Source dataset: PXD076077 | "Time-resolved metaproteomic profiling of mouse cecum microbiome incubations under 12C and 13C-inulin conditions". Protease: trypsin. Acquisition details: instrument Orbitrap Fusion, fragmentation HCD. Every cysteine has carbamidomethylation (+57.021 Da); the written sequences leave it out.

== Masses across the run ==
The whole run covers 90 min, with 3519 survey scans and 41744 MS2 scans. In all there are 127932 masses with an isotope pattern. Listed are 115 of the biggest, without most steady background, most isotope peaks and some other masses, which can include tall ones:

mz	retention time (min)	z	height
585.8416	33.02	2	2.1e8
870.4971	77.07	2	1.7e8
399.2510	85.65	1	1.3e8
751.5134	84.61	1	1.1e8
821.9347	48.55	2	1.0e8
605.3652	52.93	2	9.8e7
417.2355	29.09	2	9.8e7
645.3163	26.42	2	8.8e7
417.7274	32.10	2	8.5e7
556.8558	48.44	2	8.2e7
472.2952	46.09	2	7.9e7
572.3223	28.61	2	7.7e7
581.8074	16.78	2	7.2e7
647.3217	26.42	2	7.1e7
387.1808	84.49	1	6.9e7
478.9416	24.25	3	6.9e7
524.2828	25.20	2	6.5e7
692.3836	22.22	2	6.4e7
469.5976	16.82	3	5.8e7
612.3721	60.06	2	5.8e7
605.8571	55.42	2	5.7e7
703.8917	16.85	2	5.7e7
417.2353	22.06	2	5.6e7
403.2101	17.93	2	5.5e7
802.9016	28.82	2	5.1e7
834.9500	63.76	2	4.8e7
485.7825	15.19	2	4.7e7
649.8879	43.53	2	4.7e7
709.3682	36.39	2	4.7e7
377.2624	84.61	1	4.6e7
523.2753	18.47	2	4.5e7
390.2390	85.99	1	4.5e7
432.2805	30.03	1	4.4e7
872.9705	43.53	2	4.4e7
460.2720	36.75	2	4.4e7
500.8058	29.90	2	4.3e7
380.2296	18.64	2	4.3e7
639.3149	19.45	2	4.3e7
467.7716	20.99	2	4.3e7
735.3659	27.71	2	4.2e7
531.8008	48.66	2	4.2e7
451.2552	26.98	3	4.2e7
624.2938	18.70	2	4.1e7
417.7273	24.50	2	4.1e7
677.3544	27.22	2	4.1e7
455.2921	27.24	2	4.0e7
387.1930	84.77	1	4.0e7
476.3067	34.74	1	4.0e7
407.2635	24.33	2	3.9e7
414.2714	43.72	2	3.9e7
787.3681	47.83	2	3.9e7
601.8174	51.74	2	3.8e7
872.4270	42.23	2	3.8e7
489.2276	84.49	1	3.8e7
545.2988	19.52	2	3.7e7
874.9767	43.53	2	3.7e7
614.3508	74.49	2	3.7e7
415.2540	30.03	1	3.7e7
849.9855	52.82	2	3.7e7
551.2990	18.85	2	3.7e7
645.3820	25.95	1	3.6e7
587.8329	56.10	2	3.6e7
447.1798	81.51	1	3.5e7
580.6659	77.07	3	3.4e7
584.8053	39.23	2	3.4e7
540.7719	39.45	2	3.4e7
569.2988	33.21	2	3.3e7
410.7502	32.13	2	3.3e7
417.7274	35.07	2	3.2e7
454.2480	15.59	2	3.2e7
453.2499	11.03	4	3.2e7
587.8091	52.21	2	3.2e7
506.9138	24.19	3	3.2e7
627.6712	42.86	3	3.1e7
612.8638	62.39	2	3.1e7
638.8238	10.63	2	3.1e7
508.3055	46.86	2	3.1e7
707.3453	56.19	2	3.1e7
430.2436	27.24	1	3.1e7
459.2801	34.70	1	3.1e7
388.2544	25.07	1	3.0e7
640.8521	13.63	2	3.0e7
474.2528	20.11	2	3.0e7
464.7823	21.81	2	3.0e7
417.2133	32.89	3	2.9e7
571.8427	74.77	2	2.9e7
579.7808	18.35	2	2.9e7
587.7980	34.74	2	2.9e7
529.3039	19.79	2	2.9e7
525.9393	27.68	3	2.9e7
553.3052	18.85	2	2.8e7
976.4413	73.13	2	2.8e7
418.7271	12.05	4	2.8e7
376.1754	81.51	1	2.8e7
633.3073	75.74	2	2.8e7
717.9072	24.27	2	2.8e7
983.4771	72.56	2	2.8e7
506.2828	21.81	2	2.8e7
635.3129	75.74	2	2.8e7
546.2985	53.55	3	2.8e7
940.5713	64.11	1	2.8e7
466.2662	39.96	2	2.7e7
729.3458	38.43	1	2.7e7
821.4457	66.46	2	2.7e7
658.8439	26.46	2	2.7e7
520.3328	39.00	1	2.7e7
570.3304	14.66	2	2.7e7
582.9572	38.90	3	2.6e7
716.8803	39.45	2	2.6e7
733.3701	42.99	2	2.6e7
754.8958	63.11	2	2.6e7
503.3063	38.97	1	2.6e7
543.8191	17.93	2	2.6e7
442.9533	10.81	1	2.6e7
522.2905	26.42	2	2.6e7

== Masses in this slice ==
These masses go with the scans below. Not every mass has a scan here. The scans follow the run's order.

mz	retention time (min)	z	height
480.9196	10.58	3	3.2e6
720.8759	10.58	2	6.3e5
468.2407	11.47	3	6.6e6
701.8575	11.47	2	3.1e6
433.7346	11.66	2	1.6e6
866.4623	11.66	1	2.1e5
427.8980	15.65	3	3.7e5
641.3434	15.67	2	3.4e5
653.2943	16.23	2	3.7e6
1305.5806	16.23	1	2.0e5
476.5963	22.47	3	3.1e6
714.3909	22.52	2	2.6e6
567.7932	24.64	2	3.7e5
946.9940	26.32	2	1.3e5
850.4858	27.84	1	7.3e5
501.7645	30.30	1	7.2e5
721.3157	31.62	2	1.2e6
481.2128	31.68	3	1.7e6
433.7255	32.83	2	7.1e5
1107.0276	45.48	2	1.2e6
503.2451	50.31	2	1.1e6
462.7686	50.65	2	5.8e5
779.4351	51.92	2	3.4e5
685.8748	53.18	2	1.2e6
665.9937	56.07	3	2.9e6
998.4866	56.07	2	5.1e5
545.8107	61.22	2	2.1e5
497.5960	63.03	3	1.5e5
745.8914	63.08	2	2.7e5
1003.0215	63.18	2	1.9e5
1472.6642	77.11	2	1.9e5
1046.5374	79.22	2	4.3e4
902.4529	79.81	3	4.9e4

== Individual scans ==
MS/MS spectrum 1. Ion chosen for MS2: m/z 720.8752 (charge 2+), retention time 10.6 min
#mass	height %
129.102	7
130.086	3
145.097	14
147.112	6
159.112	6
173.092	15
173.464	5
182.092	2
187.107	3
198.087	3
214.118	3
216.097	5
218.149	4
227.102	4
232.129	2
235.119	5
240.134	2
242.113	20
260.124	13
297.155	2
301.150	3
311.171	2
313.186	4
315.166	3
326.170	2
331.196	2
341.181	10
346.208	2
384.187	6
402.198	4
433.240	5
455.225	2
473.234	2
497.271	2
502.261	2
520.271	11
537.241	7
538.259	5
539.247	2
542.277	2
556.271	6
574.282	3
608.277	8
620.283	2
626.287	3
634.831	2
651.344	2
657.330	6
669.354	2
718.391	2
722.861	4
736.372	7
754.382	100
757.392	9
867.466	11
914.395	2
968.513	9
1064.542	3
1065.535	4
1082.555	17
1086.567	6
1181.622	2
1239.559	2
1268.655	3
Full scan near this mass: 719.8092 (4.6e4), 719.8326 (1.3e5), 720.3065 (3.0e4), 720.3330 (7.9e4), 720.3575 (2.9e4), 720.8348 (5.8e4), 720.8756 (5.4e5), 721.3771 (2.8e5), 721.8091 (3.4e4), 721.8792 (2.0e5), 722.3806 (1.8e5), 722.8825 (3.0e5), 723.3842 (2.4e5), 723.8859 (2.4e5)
Ions assigned: y1-H2O = 129.10, y1-NH3 = 130.09, a2 = 145.10, y1 = 147.11, internal SV-CO = 159.11, b2 = 173.09, internal SV = 187.11, internal NT-H2O = 198.09, internal VN = 214.12, internal NT = 216.10, y2 = 218.15, a3 = 232.13, internal PH = 235.12, b3-H2O = 242.11, b3 = 260.12, internal VNT-H2O = 297.16, internal SVN = 301.15, internal VNT = 315.17, b4-H2O = 341.18, y4 = 346.21, internal SVNT = 402.20, y5 = 433.24, b5-H2O = 455.23, b5 = 473.23, y6-H2O = 502.26, y6 = 520.27, internal PHSSGA = 537.24, b6-H2O = 556.27, b6 = 574.28, y13(2+) = 634.83, y7 = 657.33, b7-H2O = 669.35, y8-H2O = 736.37, y8 = 754.38, y9 = 867.47, y10 = 968.51, y11-H2O = 1064.54, y11-NH3 = 1065.54, y11 = 1082.56, y12 = 1181.62, y13 = 1268.66
Candidate: TASVNTIPHSSGAAK, 0.99

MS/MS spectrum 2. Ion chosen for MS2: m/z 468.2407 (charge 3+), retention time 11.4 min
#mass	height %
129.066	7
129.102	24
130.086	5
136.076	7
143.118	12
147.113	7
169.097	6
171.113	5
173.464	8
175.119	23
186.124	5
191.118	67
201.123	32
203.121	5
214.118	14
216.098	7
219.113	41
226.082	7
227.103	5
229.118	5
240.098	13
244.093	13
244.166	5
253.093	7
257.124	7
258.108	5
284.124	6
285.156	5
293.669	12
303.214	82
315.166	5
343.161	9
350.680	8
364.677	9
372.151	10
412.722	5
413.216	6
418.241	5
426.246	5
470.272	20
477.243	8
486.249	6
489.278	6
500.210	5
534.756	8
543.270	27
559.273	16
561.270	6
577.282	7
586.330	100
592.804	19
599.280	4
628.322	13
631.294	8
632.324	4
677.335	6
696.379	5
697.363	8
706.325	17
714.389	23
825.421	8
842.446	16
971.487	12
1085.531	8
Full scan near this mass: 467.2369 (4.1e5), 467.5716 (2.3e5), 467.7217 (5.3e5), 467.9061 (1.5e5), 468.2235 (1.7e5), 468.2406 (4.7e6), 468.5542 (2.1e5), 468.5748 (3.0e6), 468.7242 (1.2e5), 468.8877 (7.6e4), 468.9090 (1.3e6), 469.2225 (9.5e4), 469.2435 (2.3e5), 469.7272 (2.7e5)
Ions assigned: internal AV-CO = 143.12, internal PA = 169.10, internal AV = 171.11, y1 = 175.12, internal VN-CO = 186.12, a2 = 191.12, internal VN = 214.12, internal NE-CO = 216.10, b2 = 219.11, internal NE-H2O = 226.08, internal EQ-H2O = 240.10, internal NE = 244.09, internal QQ = 257.12, internal EQ = 258.11, internal PAD = 284.12, y5-NH3(2+) = 285.16, y5(2+) = 293.67, y2 = 303.21, internal ADK = 315.17, internal VNE = 343.16, internal NEQ = 372.15, y7-H2O(2+) = 412.72, y7-NH3(2+) = 413.22, y3 = 418.24, y8-H2O(2+) = 477.24, y8(2+) = 486.25, y4 = 489.28, internal NEQQ = 500.21, y9-NH3(2+) = 534.76, y9(2+) = 543.27, b5 = 561.27, y5 = 586.33, y10(2+) = 592.80, y11(2+) = 628.32, y6-H2O = 696.38, y6-NH3 = 697.36, y6 = 714.39, y7-NH3 = 825.42, y7 = 842.45, y8 = 971.49, y9 = 1085.53
Candidate: FAVNEQQPADKR, 0.99

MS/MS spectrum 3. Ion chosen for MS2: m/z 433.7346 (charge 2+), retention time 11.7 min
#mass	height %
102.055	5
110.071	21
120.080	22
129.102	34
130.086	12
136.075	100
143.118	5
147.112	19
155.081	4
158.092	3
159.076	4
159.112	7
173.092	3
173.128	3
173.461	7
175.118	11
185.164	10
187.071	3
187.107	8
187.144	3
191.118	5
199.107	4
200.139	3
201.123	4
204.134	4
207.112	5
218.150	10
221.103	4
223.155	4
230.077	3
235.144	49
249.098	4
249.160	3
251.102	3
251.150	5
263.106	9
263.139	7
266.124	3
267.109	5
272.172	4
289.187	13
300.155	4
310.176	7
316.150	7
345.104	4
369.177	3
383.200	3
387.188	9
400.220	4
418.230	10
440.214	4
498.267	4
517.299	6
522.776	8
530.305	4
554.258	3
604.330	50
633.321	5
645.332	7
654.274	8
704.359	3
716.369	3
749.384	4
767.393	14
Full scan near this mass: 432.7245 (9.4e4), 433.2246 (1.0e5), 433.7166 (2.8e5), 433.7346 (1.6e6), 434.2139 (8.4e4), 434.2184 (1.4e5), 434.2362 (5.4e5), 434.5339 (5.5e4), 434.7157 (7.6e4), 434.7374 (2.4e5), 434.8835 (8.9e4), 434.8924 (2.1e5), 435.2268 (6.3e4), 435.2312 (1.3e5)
Ions assigned: imm. E = 102.06, y1-H2O = 129.10, y1-NH3 = 130.09, imm. Y = 136.08, y1 = 147.11, internal SV-CO = 159.11, internal SV = 187.11, y2-H2O = 200.14, y2-NH3 = 201.12, y2 = 218.15, a2 = 235.14, internal YS = 251.10, b2 = 263.14, y3 = 289.19, internal VEA = 300.16, internal SVE = 316.15, internal SVEA = 387.19, y4-H2O = 400.22, y4 = 418.23, y5 = 517.30, y6 = 604.33, y7-H2O = 749.38, y7 = 767.39
Candidate: VYSVEAAK, 0.99

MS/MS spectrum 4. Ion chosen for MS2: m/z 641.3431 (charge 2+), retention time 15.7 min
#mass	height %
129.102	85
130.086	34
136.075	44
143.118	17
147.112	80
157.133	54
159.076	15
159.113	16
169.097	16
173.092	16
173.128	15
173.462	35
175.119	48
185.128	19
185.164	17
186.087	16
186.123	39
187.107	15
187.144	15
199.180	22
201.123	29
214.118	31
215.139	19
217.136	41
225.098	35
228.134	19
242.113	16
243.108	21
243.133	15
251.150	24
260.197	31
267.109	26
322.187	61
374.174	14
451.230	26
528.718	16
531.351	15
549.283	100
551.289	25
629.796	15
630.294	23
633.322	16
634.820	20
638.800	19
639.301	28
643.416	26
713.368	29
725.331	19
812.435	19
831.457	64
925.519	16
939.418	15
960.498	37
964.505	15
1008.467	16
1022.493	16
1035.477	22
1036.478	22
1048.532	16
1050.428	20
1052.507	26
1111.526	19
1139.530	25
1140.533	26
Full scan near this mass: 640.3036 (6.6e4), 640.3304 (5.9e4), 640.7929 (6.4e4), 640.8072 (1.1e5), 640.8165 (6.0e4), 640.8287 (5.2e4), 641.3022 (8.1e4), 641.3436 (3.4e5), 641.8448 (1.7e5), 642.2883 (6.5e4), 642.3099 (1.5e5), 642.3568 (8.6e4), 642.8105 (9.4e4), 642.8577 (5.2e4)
Ions assigned: y1-H2O = 129.10, y1-NH3 = 130.09, y1 = 147.11, a2 = 157.13, b2 = 185.13, internal GAG = 186.09, y2 = 260.20, b3 = 322.19, b4 = 451.23, y5 = 531.35, y11(2+) = 549.28, y9 = 831.46, y10 = 960.50, b11 = 1022.49
Candidate: AIHEGAGN(+0.98)ASLIK, 0.95

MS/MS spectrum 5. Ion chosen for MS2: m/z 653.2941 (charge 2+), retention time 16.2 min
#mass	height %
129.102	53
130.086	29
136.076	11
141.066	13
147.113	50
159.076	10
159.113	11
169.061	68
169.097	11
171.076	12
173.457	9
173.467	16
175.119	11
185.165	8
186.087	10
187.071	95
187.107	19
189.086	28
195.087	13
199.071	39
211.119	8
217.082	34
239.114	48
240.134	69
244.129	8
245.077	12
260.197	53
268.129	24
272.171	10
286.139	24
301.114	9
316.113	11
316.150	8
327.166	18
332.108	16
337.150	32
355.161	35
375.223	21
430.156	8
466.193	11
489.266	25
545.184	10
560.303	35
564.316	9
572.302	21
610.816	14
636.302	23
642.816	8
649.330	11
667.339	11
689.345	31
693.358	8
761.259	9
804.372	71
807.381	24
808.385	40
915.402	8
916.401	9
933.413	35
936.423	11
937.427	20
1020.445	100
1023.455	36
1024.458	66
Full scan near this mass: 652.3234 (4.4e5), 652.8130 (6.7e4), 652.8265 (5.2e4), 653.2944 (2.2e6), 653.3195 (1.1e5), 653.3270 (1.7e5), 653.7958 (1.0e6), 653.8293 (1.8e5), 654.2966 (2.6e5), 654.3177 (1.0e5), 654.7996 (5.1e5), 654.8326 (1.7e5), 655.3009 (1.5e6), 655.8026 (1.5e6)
Ions assigned: y1-H2O = 129.10, y1-NH3 = 130.09, y1 = 147.11, a2 = 159.08, internal VS-CO = 159.11, b2-H2O = 169.06, internal VS-H2O = 169.10, internal AN = 186.09, b2 = 187.07, internal VS = 187.11, internal SE-CO = 189.09, internal SE-H2O = 199.07, internal SE = 217.08, internal GVS = 244.13, internal ED = 245.08, y2 = 260.20, b3-H2O = 268.13, b3 = 286.14, internal AND = 301.11, internal DEA = 316.11, internal VSE = 316.15, internal SED = 332.11, b4-H2O = 355.16, y3 = 375.22, internal DEAN = 430.16, y4 = 489.27, y5 = 560.30, y6 = 689.35, y7 = 804.37, y8-H2O = 915.40, y8-H2O M+1 = 916.40, y8 = 933.41, y9 = 1020.45
Candidate: EGVSEDEANDIK, 0.99

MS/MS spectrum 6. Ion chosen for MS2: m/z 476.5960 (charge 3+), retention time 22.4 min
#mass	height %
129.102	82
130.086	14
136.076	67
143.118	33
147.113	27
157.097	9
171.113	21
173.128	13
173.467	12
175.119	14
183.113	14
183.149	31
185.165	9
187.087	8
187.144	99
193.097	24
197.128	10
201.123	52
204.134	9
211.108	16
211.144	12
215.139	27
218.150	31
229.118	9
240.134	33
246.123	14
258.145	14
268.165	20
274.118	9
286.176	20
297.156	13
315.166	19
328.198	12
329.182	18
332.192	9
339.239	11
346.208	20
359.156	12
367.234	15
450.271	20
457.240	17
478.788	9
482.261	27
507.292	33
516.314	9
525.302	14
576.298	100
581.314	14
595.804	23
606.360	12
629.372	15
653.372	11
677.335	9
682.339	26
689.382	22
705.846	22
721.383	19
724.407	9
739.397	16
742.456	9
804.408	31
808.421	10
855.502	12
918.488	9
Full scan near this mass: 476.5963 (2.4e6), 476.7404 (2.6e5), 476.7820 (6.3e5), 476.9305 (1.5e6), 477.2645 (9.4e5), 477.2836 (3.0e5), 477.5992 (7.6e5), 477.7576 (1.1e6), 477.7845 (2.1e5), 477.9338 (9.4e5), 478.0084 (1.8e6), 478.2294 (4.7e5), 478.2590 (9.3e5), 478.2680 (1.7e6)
Ions assigned: y1-H2O = 129.10, y1-NH3 = 130.09, y1 = 147.11, y2-NH3 = 201.12, y2 = 218.15, b2-H2O = 240.13, b2 = 258.15, internal PIG = 268.17, y3-H2O = 328.20, y3-NH3 = 329.18, internal KPI = 339.24, y3 = 346.21, internal TEQ = 359.16, internal PIGV = 367.23, b4-H2O = 450.27, y4-H2O = 457.24, internal PIGVD = 482.26, b5-H2O = 507.29, b5 = 525.30, y5 = 576.30, b6-H2O = 606.36, y6 = 689.38, b7-H2O = 721.38, b7 = 739.40, y7 = 804.41
Candidate: EKPIGVDLTEQAK, 0.99

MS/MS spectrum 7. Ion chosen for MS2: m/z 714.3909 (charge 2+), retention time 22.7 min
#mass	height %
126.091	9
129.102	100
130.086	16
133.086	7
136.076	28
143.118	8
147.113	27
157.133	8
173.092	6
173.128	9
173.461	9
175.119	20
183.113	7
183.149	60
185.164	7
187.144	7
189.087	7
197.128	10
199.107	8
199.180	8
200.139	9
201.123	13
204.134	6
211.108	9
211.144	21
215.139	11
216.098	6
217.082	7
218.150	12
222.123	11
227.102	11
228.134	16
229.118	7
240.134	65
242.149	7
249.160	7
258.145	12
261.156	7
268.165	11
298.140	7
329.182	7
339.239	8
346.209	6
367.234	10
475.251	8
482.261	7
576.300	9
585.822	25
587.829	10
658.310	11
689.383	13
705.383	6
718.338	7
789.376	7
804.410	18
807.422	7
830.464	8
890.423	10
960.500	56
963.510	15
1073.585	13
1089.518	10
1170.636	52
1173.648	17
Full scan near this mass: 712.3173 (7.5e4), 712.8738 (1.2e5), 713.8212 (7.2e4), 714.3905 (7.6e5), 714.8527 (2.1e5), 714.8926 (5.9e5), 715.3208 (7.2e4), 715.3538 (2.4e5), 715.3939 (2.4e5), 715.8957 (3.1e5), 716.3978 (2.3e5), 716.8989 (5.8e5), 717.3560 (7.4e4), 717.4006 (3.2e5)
Same neutral mass as scan 6, in a different charge state and at about the same time. The peaks in common include scan 6's b2, y1, y2, y3, y5, y6 and y7.
Ions assigned: y1-H2O = 129.10, y1-NH3 = 130.09, y1 = 147.11, y2-H2O = 200.14, y2-NH3 = 201.12, y2 = 218.15, b2-H2O = 240.13, b2 = 258.15, internal PIG = 268.17, y3-NH3 = 329.18, internal KPI = 339.24, y3 = 346.21, internal PIGV = 367.23, y4 = 475.25, internal PIGVD = 482.26, y5 = 576.30, y11(2+) = 585.82, y6 = 689.38, parent-H2O(2+) = 705.38, y7 = 804.41, y9 = 960.50, y10 = 1073.59, y11 = 1170.64
Candidate: EKPIGVDLTEQAK, 0.99

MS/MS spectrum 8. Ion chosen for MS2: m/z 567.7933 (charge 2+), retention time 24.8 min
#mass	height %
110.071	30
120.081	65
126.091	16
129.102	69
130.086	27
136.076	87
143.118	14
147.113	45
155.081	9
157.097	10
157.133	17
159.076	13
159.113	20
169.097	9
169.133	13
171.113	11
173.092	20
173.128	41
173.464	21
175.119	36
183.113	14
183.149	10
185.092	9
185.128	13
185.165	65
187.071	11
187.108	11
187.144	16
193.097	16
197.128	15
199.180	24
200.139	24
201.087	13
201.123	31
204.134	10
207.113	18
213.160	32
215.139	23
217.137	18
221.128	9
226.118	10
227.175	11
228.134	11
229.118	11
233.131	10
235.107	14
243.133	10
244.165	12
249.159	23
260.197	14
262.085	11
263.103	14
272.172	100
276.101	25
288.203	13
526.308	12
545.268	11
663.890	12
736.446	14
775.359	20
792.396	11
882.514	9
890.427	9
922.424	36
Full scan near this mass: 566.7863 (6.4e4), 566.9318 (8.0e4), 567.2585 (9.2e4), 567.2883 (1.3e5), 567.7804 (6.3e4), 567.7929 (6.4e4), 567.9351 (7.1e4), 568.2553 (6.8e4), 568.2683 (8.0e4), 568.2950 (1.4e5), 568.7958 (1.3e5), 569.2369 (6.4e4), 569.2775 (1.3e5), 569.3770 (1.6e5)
Ions assigned: imm. F = 120.08, y1 = 175.12, a2 = 185.17, b2 = 213.16, y2 = 272.17, y5 = 545.27, y7 = 775.36, y8 = 922.42
Candidate: IVFTEGTDPR, 0.99

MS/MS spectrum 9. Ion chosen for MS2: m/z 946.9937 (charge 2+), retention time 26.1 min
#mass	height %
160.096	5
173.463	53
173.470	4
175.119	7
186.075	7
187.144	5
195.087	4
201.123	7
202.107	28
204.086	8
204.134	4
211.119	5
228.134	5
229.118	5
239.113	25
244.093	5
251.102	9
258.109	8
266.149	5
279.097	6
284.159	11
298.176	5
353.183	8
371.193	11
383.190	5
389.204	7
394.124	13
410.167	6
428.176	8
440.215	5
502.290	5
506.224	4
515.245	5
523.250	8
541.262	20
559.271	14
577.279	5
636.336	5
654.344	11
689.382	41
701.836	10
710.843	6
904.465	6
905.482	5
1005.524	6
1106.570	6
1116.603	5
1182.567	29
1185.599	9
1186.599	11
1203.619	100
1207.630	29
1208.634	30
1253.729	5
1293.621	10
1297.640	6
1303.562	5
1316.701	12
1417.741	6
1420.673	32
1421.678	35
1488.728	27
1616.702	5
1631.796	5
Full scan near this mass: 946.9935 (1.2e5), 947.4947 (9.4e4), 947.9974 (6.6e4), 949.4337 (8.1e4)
Ions assigned: b2 = 201.12, b3-H2O = 284.16, b4-H2O = 371.19, b4 = 389.20, internal PTTSQ = 515.25, b6-H2O = 559.27, b6 = 577.28, y7 = 689.38, y9 = 904.47, y10 = 1005.52, y11 = 1106.57, y12-H2O = 1185.60, b12-H2O = 1186.60, y12 = 1203.62, y13 = 1316.70, y14 = 1417.74
Candidate: LSTSSTLPTTSQPSTGTVK, 0.99

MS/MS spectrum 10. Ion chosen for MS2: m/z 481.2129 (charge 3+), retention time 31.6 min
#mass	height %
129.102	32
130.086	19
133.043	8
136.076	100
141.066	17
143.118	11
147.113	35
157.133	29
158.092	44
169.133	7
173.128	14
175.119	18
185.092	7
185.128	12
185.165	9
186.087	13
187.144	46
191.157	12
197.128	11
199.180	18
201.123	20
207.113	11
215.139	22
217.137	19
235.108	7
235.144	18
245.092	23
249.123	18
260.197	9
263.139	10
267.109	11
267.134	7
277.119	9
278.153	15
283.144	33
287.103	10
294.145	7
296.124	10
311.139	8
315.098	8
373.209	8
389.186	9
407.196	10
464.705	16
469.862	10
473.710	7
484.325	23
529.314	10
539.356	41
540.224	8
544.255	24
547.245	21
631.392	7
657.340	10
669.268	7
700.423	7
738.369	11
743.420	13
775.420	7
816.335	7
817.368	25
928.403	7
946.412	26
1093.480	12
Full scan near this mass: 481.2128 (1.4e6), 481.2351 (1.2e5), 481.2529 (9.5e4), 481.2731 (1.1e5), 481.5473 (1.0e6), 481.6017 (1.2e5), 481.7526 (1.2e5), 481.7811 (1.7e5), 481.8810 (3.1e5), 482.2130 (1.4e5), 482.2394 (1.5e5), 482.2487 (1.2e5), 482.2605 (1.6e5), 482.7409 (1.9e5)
Ions assigned: y1-H2O = 129.10, y1-NH3 = 130.09, imm. C(cam) = 133.04, imm. Y = 136.08, y1 = 147.11, a2 = 158.09, b2 = 186.09, y2 = 278.15, y3-H2O = 389.19, y3 = 407.20, y7-H2O(2+) = 464.71, y7(2+) = 473.71, internal ECIH = 540.22, y4 = 544.26, y8(2+) = 547.25, y5 = 657.34, y6 = 817.37, y7-H2O = 928.40, y7 = 946.41, y8 = 1093.48
Candidate: NAYFECIHEMK, 0.99

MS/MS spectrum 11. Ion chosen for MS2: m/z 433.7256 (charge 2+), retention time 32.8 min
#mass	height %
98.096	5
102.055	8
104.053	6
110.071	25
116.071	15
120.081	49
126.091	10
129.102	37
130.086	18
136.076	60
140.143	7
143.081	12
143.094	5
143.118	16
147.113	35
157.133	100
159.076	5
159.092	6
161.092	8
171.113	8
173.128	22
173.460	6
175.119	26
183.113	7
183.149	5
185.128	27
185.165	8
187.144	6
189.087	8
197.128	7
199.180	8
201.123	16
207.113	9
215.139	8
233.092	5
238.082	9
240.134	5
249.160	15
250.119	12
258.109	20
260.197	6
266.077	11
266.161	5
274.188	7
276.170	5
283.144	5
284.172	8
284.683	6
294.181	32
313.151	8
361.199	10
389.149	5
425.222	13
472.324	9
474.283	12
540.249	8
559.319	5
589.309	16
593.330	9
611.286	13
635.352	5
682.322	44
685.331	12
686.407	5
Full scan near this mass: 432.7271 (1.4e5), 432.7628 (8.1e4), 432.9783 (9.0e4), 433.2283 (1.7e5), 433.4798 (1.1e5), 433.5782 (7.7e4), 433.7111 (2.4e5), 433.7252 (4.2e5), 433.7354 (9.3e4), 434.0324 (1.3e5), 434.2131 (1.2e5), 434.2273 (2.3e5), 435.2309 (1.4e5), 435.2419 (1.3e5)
Ions assigned: imm. M = 104.05, imm. F = 120.08, y1-H2O = 129.10, y1-NH3 = 130.09, y1 = 147.11, a2 = 157.13, b2 = 185.13, internal AAD = 258.11, y2-H2O = 276.17, y2 = 294.18, internal AADM = 389.15, y3 = 425.22, y4 = 540.25, y5 = 611.29, y6 = 682.32
Candidate: ALAADMFK, 0.99

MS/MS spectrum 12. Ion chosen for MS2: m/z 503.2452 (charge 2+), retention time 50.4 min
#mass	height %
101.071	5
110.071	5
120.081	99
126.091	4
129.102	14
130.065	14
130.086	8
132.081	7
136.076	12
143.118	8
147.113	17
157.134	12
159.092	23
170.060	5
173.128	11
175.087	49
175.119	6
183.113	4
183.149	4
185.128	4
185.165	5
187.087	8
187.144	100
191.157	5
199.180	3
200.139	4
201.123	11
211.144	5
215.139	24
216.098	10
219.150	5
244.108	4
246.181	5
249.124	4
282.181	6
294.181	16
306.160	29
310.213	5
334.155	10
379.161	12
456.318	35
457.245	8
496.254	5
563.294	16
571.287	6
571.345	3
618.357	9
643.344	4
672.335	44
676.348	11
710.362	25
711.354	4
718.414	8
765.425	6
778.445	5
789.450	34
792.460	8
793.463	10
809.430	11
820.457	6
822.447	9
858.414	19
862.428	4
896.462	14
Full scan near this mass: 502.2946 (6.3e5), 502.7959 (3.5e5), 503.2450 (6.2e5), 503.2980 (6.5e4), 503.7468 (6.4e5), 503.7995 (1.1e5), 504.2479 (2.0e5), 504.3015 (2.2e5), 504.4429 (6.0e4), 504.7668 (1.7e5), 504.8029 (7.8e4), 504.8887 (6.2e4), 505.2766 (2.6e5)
Ions assigned: imm. F = 120.08, y1-H2O = 129.10, y1-NH3 = 130.09, imm. Y = 136.08, y1 = 147.11, imm. W = 159.09, y2 = 294.18, a2 = 306.16, b2 = 334.16, internal TNY = 379.16, y3 = 457.25, y4 = 571.29, y5 = 672.34, y6 = 858.41
Candidate: FWTNYFK, 0.99
Apparently also in the isolation window: TLAFDPLVK (2+), giving b2 = 215.14, y2 = 246.18, y4 = 456.32, y5 = 571.35, y6 = 718.41, y7 = 789.45

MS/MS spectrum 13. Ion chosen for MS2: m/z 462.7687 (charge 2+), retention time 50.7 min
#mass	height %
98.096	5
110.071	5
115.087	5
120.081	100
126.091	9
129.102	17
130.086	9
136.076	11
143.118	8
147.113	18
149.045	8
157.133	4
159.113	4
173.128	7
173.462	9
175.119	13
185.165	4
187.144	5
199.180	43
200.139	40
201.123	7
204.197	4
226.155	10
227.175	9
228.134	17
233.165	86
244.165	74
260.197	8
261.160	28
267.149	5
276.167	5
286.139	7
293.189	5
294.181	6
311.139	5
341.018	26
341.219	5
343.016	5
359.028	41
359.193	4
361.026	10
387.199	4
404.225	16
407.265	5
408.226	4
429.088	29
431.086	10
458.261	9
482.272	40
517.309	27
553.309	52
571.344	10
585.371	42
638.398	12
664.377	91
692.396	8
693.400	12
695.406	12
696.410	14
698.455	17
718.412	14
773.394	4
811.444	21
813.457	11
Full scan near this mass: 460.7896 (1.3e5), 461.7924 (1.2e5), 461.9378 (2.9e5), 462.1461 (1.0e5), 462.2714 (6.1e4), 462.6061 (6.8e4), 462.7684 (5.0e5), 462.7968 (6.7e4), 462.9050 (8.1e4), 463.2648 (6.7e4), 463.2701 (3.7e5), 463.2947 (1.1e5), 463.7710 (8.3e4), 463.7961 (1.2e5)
Ions assigned: imm. F = 120.08, y1 = 175.12, a2 = 233.17, b2 = 261.16, y2 = 276.17, y3-NH3 = 387.20, y3 = 404.23, b3 = 408.23, y4 = 517.31, y5 = 664.38, y6 = 811.44
Candidate: LFFLQTR, 0.90

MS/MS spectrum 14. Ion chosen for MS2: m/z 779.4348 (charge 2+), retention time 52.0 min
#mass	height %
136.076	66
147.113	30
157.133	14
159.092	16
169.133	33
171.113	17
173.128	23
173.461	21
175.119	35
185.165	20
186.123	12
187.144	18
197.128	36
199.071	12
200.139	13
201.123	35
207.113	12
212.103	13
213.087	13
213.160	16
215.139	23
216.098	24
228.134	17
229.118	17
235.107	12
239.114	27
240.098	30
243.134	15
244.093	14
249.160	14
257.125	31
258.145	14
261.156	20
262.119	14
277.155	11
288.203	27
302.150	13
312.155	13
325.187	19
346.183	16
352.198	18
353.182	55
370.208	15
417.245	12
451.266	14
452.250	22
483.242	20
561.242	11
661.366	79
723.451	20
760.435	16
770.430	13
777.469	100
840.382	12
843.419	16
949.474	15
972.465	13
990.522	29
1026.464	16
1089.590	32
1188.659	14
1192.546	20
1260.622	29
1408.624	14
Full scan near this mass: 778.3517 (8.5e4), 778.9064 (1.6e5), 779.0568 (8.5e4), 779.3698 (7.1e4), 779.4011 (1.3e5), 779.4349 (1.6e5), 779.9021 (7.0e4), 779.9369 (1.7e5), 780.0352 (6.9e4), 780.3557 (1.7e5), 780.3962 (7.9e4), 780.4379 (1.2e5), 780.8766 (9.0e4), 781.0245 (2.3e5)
Ions assigned: y1 = 147.11, b2-H2O = 239.11, b2-NH3 = 240.10, b2 = 257.13, y2 = 261.16, internal PFG = 302.15, b3-H2O = 352.20, b3-NH3 = 353.18, b3 = 370.21, y4 = 417.25, b4-H2O = 451.27, b4-NH3 = 452.25, y6 = 661.37, y7 = 760.44, parent-H2O(2+) = 770.43, y9 = 990.52, y10 = 1089.59, y11 = 1188.66
Candidate: QQIVVTEVPFGVNK, 0.99

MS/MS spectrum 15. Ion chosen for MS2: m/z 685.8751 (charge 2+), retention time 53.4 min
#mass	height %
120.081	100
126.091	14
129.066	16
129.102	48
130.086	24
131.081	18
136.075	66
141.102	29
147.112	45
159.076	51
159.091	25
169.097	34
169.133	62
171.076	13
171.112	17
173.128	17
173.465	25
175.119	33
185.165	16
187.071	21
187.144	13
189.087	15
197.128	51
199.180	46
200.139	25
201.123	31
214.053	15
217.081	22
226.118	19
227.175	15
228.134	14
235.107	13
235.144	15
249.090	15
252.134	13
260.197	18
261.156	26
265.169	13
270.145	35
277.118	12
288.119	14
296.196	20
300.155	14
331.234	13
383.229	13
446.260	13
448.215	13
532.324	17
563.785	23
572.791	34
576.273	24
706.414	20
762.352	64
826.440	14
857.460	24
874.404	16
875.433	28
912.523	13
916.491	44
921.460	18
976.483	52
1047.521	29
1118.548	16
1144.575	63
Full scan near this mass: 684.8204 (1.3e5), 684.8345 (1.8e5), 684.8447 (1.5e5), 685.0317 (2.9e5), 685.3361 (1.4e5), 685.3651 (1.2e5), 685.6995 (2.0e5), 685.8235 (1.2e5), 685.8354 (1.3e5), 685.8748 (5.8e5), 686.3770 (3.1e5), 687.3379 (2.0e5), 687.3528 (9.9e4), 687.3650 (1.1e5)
Ions assigned: imm. W = 159.09, y1 = 175.12, a2 = 199.18, b2 = 227.18, internal PAT-H2O = 252.13, internal PAT = 270.15, internal LPAT = 383.23, y4 = 448.22, y10-H2O(2+) = 563.79, y10(2+) = 572.79, y5 = 576.27, y6 = 762.35, y7 = 875.43, y8 = 976.48, y9 = 1047.52, y10 = 1144.58
Candidate: LLPATLWQESGR, 0.99

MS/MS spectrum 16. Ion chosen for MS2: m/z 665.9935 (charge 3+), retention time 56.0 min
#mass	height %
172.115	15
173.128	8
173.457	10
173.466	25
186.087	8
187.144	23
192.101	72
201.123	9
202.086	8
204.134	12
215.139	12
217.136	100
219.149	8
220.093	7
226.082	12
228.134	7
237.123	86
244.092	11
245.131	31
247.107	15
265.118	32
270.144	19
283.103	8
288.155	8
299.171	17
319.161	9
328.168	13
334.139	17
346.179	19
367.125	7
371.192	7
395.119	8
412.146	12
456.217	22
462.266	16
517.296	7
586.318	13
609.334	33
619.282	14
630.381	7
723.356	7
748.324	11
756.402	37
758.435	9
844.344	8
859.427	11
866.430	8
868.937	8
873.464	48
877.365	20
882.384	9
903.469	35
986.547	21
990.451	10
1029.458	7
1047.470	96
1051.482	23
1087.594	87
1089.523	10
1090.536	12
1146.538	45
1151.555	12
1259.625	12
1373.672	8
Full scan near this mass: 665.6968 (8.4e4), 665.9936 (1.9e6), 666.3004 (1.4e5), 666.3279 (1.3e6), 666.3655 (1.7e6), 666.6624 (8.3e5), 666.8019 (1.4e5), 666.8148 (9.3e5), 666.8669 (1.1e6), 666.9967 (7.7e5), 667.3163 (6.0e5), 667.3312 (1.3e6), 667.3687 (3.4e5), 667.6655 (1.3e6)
Ions assigned: y2 = 204.13, a2 = 237.12, b2-H2O = 247.11, b2 = 265.12, internal SSL-H2O = 270.14, internal SSL = 288.16, internal LAN = 299.17, y3 = 319.16, b3-H2O = 334.14, y4 = 456.22, y5 = 619.28, y6 = 748.32, y16(2+) = 866.43, y7 = 877.37, y8 = 990.45, y9-H2O = 1029.46, y9 = 1047.47, y10 = 1146.54, y11 = 1259.63, y12 = 1373.67
Candidate: YTSSLANLVGLEEYHDGK, 0.99

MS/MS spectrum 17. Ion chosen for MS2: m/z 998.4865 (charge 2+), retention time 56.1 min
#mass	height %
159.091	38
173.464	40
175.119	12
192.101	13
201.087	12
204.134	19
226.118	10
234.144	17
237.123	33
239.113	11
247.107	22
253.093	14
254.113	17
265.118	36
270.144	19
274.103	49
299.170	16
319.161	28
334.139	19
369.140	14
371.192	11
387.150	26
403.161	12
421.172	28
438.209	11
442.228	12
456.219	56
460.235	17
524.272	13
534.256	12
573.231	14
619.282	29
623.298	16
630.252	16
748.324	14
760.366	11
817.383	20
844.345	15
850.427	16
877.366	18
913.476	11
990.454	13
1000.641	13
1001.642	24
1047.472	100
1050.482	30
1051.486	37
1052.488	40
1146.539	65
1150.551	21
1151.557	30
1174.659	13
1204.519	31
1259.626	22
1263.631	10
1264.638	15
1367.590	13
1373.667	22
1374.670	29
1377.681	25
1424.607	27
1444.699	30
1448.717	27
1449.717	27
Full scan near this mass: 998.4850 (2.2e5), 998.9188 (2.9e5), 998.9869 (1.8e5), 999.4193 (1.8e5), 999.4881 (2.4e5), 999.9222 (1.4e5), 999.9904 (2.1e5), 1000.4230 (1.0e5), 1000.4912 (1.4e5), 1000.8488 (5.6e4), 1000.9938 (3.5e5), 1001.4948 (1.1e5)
Same neutral mass as scan 16, at another charge and at about the same time. Recurring here: that scan's y5, y6, y7, y8, y9, y10, y11 and y12.
Ions assigned: y2 = 204.13, a2 = 237.12, b2-H2O = 247.11, internal HD = 253.09, b2 = 265.12, internal LAN = 299.17, y3 = 319.16, b3-H2O = 334.14, b4-H2O = 421.17, y4-H2O = 438.21, y4 = 456.22, b5-H2O = 534.26, y5 = 619.28, b6 = 623.30, y6 = 748.32, b8 = 850.43, y7 = 877.37, y8 = 990.45, y9 = 1047.47, y10 = 1146.54, y11 = 1259.63, y12 = 1373.67, y12 M+1 = 1374.67, b13 = 1377.68, y13 = 1444.70
Candidate: YTSSLANLVGLEEYHDGK, 0.99

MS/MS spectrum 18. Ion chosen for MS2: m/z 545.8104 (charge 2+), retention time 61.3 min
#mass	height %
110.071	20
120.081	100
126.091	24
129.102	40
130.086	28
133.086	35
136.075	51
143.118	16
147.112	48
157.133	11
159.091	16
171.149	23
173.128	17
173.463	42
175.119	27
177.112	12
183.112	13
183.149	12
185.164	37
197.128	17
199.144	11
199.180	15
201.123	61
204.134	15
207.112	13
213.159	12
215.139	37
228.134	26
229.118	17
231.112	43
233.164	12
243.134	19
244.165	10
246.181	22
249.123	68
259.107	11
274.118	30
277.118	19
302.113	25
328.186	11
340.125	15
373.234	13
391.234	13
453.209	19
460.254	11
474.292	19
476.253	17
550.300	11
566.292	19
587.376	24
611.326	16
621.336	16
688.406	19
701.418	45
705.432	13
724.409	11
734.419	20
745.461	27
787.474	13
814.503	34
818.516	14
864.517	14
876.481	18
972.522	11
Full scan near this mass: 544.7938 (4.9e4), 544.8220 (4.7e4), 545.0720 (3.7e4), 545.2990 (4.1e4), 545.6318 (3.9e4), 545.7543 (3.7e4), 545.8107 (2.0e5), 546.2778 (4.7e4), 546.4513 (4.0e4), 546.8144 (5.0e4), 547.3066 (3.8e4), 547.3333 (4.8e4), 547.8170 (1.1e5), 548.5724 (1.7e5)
Ions assigned: imm. F = 120.08, y1-H2O = 129.10, y1-NH3 = 130.09, y1 = 147.11, y2 = 246.18, a2 = 249.12, b2-H2O = 259.11, b2 = 277.12, internal DIV = 328.19, y4 = 474.29, y5 = 587.38, y6 = 701.42, y7 = 814.50
Candidate: EFLNLDIVK, 0.45; or EFLNLDLVK, 0.45

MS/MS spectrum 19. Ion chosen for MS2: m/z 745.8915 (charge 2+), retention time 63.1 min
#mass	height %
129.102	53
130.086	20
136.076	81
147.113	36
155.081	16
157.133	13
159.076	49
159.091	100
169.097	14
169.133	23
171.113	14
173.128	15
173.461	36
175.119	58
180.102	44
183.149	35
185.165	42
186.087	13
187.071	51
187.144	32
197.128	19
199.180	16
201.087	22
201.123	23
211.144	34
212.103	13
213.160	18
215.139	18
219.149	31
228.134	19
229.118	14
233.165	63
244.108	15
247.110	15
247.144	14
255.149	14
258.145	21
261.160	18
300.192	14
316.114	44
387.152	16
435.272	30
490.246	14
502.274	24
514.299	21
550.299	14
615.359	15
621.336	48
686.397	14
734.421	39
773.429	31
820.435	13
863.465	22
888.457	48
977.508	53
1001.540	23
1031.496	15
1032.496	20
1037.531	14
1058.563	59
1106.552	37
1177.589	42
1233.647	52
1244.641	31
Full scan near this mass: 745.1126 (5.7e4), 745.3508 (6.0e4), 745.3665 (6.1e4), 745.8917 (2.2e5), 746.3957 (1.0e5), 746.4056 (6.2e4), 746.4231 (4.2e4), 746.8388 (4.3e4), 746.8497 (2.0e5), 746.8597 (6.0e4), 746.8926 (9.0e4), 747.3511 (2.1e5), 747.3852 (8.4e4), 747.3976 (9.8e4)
Ions assigned: imm. W = 159.09, y1 = 175.12, a2 = 219.15, b2 = 247.14, b4 = 490.25, y4 = 502.27, y5 = 615.36, y6 = 686.40, y7 = 773.43, y8 = 888.46, y9 = 1001.54, y10 = 1058.56, y11 = 1244.64
Candidate: VFWGLDSALAQQR, 0.99

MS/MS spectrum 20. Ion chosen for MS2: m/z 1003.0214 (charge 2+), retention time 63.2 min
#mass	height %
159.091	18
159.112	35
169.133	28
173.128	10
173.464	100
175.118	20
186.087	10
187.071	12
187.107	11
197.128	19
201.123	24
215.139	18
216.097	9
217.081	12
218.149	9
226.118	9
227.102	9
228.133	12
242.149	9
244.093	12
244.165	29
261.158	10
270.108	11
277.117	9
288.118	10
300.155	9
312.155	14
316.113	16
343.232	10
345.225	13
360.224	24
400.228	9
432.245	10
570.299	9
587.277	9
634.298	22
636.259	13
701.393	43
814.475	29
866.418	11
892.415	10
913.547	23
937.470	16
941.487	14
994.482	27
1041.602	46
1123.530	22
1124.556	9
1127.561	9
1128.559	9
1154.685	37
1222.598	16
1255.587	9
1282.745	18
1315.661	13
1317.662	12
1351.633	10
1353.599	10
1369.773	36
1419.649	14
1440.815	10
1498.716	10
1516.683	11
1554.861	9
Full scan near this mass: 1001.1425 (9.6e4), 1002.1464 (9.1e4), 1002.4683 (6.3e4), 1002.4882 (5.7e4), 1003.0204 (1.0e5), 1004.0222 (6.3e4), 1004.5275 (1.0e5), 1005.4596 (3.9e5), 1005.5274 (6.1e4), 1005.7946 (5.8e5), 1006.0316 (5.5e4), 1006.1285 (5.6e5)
Ions assigned: y1 = 175.12, b2 = 187.07, internal LGG = 228.13, b3-H2O = 270.11, b3 = 288.12, internal GLE = 300.16, y3 = 345.23, b6 = 636.26, y7 = 701.39, y8 = 814.48, y9 = 913.55, y10 = 1041.60, y11 = 1154.69, y12 = 1282.75, y13 = 1369.77, y14 = 1440.82, y15 = 1554.86
Candidate: ADTYNASQIQVLGGLEAVR, 0.99

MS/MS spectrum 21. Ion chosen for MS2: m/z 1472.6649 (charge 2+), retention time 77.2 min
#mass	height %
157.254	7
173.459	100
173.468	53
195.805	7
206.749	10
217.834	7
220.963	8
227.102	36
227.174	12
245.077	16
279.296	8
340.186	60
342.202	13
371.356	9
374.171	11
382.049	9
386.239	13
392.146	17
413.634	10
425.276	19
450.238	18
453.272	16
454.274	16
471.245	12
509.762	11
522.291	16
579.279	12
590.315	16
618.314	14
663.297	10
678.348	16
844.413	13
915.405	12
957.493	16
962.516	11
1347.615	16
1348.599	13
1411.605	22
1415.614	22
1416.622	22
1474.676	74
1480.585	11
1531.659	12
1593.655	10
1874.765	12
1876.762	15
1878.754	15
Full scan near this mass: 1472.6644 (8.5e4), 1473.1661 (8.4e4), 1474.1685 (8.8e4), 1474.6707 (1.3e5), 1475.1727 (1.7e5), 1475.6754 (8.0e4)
Ions assigned: b2 = 227.17, b3 = 342.20, y4-CH4SO = 386.24, y4 = 450.24, b4 = 471.25, y5 = 579.28, a5 = 590.32, b5 = 618.31, y6 = 678.35, b7 = 844.41, b8 = 957.49, y12-CH4SO = 1347.62, y12 = 1411.61, y24(2+) = 1415.61
Candidate: LLDEFPELISMEDPYDENDVEGM(+15.99)VK picked at isotope +1, 0.90

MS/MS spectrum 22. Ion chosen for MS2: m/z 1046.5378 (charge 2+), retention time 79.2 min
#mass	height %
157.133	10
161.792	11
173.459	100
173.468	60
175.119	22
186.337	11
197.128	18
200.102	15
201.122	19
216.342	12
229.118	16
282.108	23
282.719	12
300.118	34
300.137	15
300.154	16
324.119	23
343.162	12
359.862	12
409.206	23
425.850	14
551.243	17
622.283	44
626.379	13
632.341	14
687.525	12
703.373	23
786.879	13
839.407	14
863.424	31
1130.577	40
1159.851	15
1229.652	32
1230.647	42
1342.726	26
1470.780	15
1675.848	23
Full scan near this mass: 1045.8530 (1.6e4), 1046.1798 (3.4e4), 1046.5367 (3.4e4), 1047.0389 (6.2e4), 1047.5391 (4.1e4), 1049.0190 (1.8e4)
Ions assigned: y1 = 175.12, internal VAE = 300.15, b3 = 324.12, internal DLN = 343.16, b5 = 551.24, b6 = 622.28, y5 = 632.34, y6 = 703.37, b8 = 863.42, y10 = 1130.58, y11 = 1229.65, y11 M+1 = 1230.65, y12 = 1342.73, y13 = 1470.78, b16 = 1675.85
Candidate: (-17.03)-QPDLNAQLVAENIASQLER, 0.99

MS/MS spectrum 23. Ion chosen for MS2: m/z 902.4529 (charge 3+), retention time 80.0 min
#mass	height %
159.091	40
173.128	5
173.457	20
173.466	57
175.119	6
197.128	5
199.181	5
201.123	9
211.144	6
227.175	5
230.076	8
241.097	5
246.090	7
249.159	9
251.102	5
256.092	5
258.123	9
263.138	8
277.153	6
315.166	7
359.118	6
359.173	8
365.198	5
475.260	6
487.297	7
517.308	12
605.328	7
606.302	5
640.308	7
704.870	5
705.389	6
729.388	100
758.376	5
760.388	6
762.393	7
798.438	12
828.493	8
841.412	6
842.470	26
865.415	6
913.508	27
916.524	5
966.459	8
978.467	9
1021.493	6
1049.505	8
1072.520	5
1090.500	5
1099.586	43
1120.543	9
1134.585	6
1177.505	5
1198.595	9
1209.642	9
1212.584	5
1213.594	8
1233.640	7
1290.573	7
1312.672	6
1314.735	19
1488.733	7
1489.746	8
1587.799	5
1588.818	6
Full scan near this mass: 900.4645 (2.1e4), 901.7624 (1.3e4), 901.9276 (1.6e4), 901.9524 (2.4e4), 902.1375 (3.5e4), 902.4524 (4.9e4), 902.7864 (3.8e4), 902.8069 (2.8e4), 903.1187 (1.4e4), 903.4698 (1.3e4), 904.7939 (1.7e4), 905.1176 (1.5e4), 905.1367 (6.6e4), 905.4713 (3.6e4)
Ions assigned: y1 = 175.12, b2 = 246.09, b3 = 359.17, y4 = 475.26, y5 = 606.30, y7 = 762.39, y9 = 978.47, y10 = 1049.51, y11 = 1120.54
Candidate: NMITGAAQMDAGILVVAATDGVMAQTR, 0.55; or NMITGAAQMDGAILVVAATDGVMAQTR, 0.35

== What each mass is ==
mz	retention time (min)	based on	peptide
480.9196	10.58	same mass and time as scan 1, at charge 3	TASVNTIPHSSGAAK
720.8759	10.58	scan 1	TASVNTIPHSSGAAK
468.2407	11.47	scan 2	FAVNEQQPADKR
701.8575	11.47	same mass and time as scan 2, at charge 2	FAVNEQQPADKR
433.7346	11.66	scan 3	VYSVEAAK
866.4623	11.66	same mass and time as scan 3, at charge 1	VYSVEAAK
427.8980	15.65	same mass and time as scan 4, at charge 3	AIHEGAGN(+0.98)ASLIK
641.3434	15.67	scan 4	AIHEGAGN(+0.98)ASLIK
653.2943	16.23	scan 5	EGVSEDEANDIK
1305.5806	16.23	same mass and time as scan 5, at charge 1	EGVSEDEANDIK
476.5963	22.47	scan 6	EKPIGVDLTEQAK
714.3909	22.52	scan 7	EKPIGVDLTEQAK
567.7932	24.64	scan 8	IVFTEGTDPR
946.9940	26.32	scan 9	LSTSSTLPTTSQPSTGTVK
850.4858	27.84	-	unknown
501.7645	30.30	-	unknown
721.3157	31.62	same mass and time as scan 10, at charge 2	NAYFECIHEMK
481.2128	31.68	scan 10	NAYFECIHEMK
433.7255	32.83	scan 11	ALAADMFK
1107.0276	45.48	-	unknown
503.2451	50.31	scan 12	FWTNYFK
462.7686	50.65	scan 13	LFFLQTR
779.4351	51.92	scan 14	QQIVVTEVPFGVNK
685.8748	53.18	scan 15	LLPATLWQESGR
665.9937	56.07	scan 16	YTSSLANLVGLEEYHDGK
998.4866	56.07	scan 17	YTSSLANLVGLEEYHDGK
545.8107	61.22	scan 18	EFLNLDIVK (I or L uncertain)
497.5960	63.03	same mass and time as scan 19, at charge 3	VFWGLDSALAQQR
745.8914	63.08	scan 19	VFWGLDSALAQQR
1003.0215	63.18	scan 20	ADTYNASQIQVLGGLEAVR
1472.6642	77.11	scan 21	LLDEFPELISMEDPYDENDVEGM(+15.99)VK picked at isotope +1
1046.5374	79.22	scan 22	(-17.03)-QPDLNAQLVAENIASQLER
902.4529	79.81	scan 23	NMITGAAQMDAGILVVAATDGVMAQTR (uncertain)